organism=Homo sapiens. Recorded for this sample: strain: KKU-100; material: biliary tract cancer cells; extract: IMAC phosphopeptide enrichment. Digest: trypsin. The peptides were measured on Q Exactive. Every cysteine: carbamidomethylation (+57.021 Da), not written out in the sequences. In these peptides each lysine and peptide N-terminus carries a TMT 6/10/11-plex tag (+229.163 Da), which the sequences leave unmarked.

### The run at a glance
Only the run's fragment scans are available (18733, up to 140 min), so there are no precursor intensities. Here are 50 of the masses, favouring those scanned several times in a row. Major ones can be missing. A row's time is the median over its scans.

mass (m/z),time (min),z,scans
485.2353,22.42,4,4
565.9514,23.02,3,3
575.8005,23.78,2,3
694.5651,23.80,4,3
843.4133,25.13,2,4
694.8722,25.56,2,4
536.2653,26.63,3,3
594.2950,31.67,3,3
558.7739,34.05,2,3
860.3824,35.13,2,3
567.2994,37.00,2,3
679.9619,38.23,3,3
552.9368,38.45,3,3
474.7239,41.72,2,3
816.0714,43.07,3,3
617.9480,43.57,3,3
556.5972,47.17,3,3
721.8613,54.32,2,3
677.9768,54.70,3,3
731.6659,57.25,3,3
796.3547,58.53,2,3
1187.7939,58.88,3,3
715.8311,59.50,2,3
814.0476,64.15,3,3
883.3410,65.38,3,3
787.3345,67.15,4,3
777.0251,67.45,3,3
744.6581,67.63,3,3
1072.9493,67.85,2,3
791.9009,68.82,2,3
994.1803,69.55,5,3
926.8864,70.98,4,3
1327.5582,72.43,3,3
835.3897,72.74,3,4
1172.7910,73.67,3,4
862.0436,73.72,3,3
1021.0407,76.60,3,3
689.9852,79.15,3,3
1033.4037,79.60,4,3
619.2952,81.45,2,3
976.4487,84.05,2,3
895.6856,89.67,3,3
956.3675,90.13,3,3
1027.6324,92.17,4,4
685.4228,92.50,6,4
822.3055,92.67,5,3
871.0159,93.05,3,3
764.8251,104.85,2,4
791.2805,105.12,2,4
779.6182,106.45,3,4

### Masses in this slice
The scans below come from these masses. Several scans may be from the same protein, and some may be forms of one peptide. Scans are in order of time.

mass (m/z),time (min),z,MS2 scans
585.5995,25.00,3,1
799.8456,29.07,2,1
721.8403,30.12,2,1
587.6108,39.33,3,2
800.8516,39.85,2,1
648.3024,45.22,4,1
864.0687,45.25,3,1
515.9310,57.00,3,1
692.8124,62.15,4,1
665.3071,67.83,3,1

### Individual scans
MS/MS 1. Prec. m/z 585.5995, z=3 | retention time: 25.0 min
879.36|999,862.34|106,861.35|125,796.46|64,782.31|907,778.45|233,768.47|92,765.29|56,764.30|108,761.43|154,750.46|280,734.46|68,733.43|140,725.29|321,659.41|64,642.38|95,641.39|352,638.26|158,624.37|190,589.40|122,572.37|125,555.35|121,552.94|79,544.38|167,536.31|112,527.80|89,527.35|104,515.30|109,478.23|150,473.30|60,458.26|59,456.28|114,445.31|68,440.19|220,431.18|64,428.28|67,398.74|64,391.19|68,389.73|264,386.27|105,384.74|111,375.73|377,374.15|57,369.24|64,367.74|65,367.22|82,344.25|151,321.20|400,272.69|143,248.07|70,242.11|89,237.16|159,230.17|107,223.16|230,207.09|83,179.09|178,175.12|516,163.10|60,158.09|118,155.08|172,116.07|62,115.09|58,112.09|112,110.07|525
Assignments: immonium H (110.07), immonium R-NH3 (112.09), internal PG (155.08), y1-NH3 (158.09), y1 (175.12), cleaved tag (230.17), b2++ (237.16), internal PGS (242.11), internal SC (248.07), b4-H3PO4++ (321.20), b1 (386.27), b5-H3PO4++ (389.73), y3 (391.19), y8-H2O++ (431.18), y8++ (440.19), a2 (445.31), b2-NH3 (456.28), b2 (473.30), y4 (478.23), a3 (544.38), parent-H3PO4+++ (552.94), b3-NH3 (555.35), b3 (572.37), y5 (638.26), b4-H3PO4 (641.39), y6 (725.29), y7-H2O (764.30), y7-NH3 (765.29), b5-H3PO4 (778.45), y7 (782.31), y8-H2O (861.35), y8-NH3 (862.34), y8 (879.36)
Rank 1: RSVS[Phospho]HPGSCSSER
ID confidence: secure

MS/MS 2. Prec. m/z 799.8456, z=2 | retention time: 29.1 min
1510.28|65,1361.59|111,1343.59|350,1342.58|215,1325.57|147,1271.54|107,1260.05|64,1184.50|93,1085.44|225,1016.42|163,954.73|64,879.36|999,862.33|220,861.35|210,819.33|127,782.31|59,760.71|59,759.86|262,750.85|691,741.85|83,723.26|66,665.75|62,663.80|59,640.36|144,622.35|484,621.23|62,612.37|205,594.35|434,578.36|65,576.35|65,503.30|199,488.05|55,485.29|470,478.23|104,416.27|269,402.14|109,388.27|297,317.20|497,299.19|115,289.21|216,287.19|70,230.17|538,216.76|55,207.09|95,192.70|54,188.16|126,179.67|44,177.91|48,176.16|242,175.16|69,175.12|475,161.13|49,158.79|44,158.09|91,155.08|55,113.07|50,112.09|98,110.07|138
Compared with scan 1, the neutral mass is about 156.10 Da lighter. Recurring here: scan 1's y1, y4, y7 and y8. Shifted by that mass: that scan's b2 to 317.20 (b1 here), b3 to 416.27 (b2 here).
Assignments: immonium H (110.07), immonium R-NH3 (112.09), internal PG (155.08), y1-NH3 (158.09), y1 (175.12), cleaved tag (230.17), a1 (289.21), b1 (317.20), a2 (388.27), internal PGSC (402.14), b2 (416.27), y4 (478.23), b3-H3PO4 (485.29), y5-NH3 (621.23), b4-H3PO4 (622.35), b11-H3PO4++ (663.80), parent-H3PO4++ (750.85), y7 (782.31), y8-H2O (861.35), y8-NH3 (862.33), y8 (879.36), y9 (1016.42), y10-H3PO4 (1085.44), y11-H3PO4 (1184.50)
Rank 1: SVS[Phospho]HPGSCSSER
ID confidence: secure

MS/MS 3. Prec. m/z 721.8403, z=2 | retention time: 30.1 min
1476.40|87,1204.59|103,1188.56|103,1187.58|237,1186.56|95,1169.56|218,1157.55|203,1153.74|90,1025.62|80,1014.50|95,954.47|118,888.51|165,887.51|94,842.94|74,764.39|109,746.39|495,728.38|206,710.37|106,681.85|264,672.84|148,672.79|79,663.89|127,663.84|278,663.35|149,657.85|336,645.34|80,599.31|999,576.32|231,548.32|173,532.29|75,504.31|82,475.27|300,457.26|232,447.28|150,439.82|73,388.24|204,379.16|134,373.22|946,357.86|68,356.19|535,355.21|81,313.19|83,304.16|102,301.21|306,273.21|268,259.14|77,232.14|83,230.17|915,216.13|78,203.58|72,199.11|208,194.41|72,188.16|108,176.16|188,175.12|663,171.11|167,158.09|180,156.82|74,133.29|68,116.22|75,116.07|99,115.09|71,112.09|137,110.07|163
Assignments: immonium R-NH3 (112.09), y1-NH3 (158.09), internal PT-CO (171.11), y1 (175.12), internal PT (199.11), cleaved tag (230.17), y2-NH3 (259.14), a1 (273.21), b1 (301.21), y3-H2O (355.21), y3-NH3 (356.19), y3 (373.22), b2 (388.24), a3 (447.28), b3-H2O (457.26), b3 (475.27), a4 (548.32), b4 (576.32), y5 (599.31), b5-H2O (645.34), b5 (663.35), parent-H3PO4++ (672.84), b6-H3PO4 (746.39)
Rank 1: ASSTST[Phospho]PEPTR
ID confidence: probable

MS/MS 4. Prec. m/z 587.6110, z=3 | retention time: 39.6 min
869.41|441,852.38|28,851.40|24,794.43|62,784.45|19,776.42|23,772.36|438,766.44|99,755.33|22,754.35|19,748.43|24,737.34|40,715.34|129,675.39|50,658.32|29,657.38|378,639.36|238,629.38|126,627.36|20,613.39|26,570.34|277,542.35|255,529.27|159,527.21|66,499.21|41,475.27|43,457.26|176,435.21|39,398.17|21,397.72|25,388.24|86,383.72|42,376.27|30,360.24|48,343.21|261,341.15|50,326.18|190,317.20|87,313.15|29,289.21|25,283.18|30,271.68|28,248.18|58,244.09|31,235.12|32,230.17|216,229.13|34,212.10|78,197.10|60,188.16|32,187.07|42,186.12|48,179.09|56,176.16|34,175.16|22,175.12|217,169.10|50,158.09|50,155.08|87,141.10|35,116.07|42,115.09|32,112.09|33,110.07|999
Assignments: immonium H (110.07), immonium R-NH3 (112.09), internal PA-CO (141.10), internal PG (155.08), y1-NH3 (158.09), internal PA (169.10), y1 (175.12), internal GE (187.07), internal PGG (212.10), y2-NH3 (229.13), cleaved tag (230.17), internal HP (235.12), internal GGE (244.09), a1 (289.21), b1 (317.20), y3-NH3 (326.18), internal PGGE (341.15), y3 (343.21), a2 (360.24), b2 (388.24), b6-H3PO4++ (397.72), internal PGGEG (398.17), y9++ (435.21), b3-H2O (457.26), b3 (475.27), internal PGGEGE (527.21), y5 (529.27), b4-H2O (570.34), b5-H3PO4 (657.38), y6 (658.32), y7 (715.34), b5-H2O (737.34), y8-H2O (754.35), y8-NH3 (755.33), y8 (772.36), b6-H3PO4 (794.43), y9-H2O (851.40), y9-NH3 (852.38), y9 (869.41)
Rank 1: SASLS[Phospho]HPGGEGEPAR
ID confidence: favoured
Alternatives: SAS[Phospho]LSHPGGEGEPAR [outside chance]
The site of the modification is ambiguous.

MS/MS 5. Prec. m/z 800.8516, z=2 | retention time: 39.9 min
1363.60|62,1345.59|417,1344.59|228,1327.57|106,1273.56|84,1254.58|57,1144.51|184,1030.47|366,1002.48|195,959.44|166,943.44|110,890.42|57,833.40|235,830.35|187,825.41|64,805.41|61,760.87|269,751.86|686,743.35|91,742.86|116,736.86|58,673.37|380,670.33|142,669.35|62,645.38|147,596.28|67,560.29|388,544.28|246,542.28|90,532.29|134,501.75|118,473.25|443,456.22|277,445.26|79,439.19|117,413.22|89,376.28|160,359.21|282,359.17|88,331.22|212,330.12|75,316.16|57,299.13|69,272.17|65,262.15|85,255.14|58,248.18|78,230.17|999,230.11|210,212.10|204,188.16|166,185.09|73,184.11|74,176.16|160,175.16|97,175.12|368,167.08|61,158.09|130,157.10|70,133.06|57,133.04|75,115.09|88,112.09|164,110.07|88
Assignments: immonium R-NH3 (112.09), immonium C(cam) (133.04), y1-NH3 (158.09), y1 (175.12), internal PN-CO (184.11), internal PN (212.10), cleaved tag (230.17), y2 (262.15), internal PNS (299.13), a1 (331.22), y3-NH3 (359.17), b1 (359.21), a2 (445.26), y4-NH3 (456.22), b2 (473.25), a3 (532.29), b3-H2O (542.28), y5 (544.28), b3 (560.29), a4 (645.38), y7-H3PO4 (670.33), b4 (673.37), parent-H3PO4++ (751.86), a5 (805.41), y8-H3PO4 (830.35), b5 (833.40), b6 (890.42), y9-H3PO4 (943.44), b7-H3PO4 (959.44), b8-H3PO4 (1030.47), y11-H3PO4 (1144.51)
Rank 1: ENSLCGS[Phospho]APNSR
ID confidence: secure

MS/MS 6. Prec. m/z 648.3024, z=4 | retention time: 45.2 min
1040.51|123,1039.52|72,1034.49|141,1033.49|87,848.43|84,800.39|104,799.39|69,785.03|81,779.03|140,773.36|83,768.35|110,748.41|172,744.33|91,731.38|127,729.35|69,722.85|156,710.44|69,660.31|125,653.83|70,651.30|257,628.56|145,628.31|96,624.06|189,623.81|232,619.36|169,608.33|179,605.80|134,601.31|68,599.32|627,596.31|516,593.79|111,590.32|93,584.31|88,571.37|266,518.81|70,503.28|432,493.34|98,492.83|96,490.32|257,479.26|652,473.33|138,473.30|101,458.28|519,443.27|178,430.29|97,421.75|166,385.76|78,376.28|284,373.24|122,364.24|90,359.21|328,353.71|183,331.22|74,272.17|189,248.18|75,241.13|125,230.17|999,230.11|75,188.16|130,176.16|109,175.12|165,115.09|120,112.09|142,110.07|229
Assignments: immonium R-NH3 (112.09), cleaved tag (230.17), a1 (331.22), b1 (359.21), b4++ (364.24), y1 (376.28), b5++ (421.75), a2 (430.29), b2 (458.28), y2-NH3 (473.30), b6++ (479.26), y2 (490.32), y6++ (503.28), b3 (571.37), b8-H3PO4++ (593.79), y8++ (596.31), y3 (619.36), parent-H3PO4++++ (623.81), parent-H3PO4++++ iso1 (624.06), b9-H3PO4++ (651.30), y9++ (653.83), b4-NH3 (710.44), y4-NH3 (731.38), b11-H3PO4++ (744.33), y4 (748.41), y11-H3PO4++ (768.35)
Rank 1: EVLRDDCS[Phospho]DGETREENK
ID confidence: secure

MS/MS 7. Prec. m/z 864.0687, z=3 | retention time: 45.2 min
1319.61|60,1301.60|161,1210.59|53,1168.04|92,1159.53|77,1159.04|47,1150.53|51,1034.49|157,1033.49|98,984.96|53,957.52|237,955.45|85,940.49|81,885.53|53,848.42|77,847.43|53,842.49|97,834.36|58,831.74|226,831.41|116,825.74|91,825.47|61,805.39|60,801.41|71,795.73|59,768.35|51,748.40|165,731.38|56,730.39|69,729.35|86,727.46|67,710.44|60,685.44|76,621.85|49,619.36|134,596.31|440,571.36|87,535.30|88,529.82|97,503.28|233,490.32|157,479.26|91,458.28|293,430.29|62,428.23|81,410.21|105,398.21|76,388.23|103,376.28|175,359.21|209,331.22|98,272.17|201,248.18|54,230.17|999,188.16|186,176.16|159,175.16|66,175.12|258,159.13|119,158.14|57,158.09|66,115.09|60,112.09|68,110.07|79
The same neutral mass as scan 6, at another charge and at about the same time. The peaks in common include scan 6's b3, b6++, y1, y2, y3, y4, y6++ and y8++.
Assignments: immonium R-NH3 (112.09), cleaved tag (230.17), a1 (331.22), b1 (359.21), y1 (376.28), a2 (430.29), b2 (458.28), b6++ (479.26), y2 (490.32), y6++ (503.28), b3 (571.36), y8++ (596.31), y3 (619.36), b4-NH3 (710.44), b4 (727.46), y4-H2O (730.39), y4-NH3 (731.38), y4 (748.40), y11-H3PO4++ (768.35), b5-NH3 (825.47), parent-H3PO4+++ (831.41), parent-H3PO4+++ iso1 (831.74), b5 (842.49), b6-NH3 (940.49), b6 (957.52), b9-H3PO4 (1301.60)
Rank 1: EVLRDDCS[Phospho]DGETREENK
ID confidence: favoured
Alternatives: EVLRDDCSDGET[Phospho]REENK [outside chance]
The site of the modification is ambiguous.

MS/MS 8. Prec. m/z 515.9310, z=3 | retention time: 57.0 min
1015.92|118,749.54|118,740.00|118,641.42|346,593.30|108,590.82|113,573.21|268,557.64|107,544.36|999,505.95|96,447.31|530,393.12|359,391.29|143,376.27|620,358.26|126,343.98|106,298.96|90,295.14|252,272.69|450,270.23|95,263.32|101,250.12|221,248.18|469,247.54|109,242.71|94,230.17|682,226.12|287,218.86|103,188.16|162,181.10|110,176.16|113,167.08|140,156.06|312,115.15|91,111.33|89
Assignments: -
Rank 1: unidentified

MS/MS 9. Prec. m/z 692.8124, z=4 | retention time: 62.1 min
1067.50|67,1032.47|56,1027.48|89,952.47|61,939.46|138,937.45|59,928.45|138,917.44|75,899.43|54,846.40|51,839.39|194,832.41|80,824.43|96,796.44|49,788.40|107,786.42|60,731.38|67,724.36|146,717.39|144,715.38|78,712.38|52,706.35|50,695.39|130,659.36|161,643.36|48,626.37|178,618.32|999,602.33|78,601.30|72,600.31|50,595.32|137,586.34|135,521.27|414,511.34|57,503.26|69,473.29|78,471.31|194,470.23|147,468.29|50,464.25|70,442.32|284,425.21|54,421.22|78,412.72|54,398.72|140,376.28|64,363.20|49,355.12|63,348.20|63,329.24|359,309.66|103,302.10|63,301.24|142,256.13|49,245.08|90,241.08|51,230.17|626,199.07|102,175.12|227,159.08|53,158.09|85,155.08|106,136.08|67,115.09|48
Assignments: internal PG (155.08), y1-NH3 (158.09), internal GT (159.08), y1 (175.12), cleaved tag (230.17), internal ED (245.08), internal PGT (256.13), a1 (301.24), internal DAD (302.10), y6++ (309.66), b1 (329.24), y3 (363.20), b2 (442.32), y4 (464.25), internal KD (473.29), y5-H2O (503.26), b3-H3PO4 (511.34), y5 (521.27), y6-H2O (600.31), y6-NH3 (601.30), internal EKD (602.33), y6 (618.32), b4-H3PO4 (626.37), internal KDAD (659.36), y7 (717.39), internal DEEK (731.38), y8 (832.41), y15++ (939.46)
Rank 1: VLS[Phospho]DS[Phospho]EDEEKDADVPGTSTR
ID confidence: secure

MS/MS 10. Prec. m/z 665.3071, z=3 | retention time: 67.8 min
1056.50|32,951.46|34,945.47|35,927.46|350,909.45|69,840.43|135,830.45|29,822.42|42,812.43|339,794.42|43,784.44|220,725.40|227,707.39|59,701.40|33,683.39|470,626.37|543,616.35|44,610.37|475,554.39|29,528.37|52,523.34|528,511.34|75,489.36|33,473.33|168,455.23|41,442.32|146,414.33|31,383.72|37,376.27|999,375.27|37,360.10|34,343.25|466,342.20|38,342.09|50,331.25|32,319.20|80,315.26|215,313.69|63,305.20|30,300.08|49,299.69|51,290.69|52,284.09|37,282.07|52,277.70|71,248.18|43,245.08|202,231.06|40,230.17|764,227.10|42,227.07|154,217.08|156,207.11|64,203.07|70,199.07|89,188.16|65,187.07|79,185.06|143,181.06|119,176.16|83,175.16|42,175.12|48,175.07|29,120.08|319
Assignments: immonium F (120.08), internal DS-CO (175.07), internal DS-H2O (185.06), internal GE (187.07), internal DS (203.07), internal ED-CO (217.08), internal ED-H2O (227.07), cleaved tag (230.17), internal DD (231.06), internal ED (245.08), a1 (315.26), internal DED-H2O (342.09), b1 (343.25), internal DED (360.10), y1 (376.27), a2 (414.33), b2 (442.32), b3-H3PO4 (511.34), y2 (523.34), y3 (610.37), b4-H3PO4 (626.37), b5-H3PO4 (683.39), y4-H2O (707.39), y4 (725.40), b6-H3PO4 (812.43), y5-H2O (822.42), y5 (840.43), b7-H3PO4 (927.46), y6-H2O (951.46), b8-H3PO4 (1056.50)
Rank 1: IVS[Phospho]DGEDEDDSFK
ID confidence: secure

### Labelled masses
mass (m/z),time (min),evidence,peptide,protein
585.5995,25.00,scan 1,RSVS[Phospho]HPGSCSSER,PLEKHA3
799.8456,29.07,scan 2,SVS[Phospho]HPGSCSSER,PLEKHA3
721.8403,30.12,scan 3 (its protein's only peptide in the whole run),ASSTST[Phospho]PEPTR,ENAH (rests on one peptide)
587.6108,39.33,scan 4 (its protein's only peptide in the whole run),SASLS[Phospho]HPGGEGEPAR (site uncertain),SHROOM1 (rests on one peptide)
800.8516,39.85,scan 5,ENSLCGS[Phospho]APNSR,ERCC6L
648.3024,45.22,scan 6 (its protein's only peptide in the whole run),EVLRDDCS[Phospho]DGETREENK,ZNF655 (rests on one peptide)
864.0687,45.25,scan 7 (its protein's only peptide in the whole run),EVLRDDCS[Phospho]DGETREENK (site uncertain),ZNF655 (rests on one peptide)
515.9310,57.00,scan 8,unassigned,-
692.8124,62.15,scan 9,VLS[Phospho]DS[Phospho]EDEEKDADVPGTSTR,PHIP
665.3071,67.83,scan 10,IVS[Phospho]DGEDEDDSFK,ERCC6L

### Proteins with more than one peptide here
- Scans 1 and 2: 2 peptides of Pleckstrin homology domain-containing family A member 3 (PLEKHA3, Q9HB20). These scans cover residues 208-220 of its 300 residues.
- Scans 5 and 10: 2 peptides of DNA excision repair protein ERCC-6-like (ERCC6L, Q2NKX8). These scans cover residues 978-989 and 1026-1038 of its 1250 residues.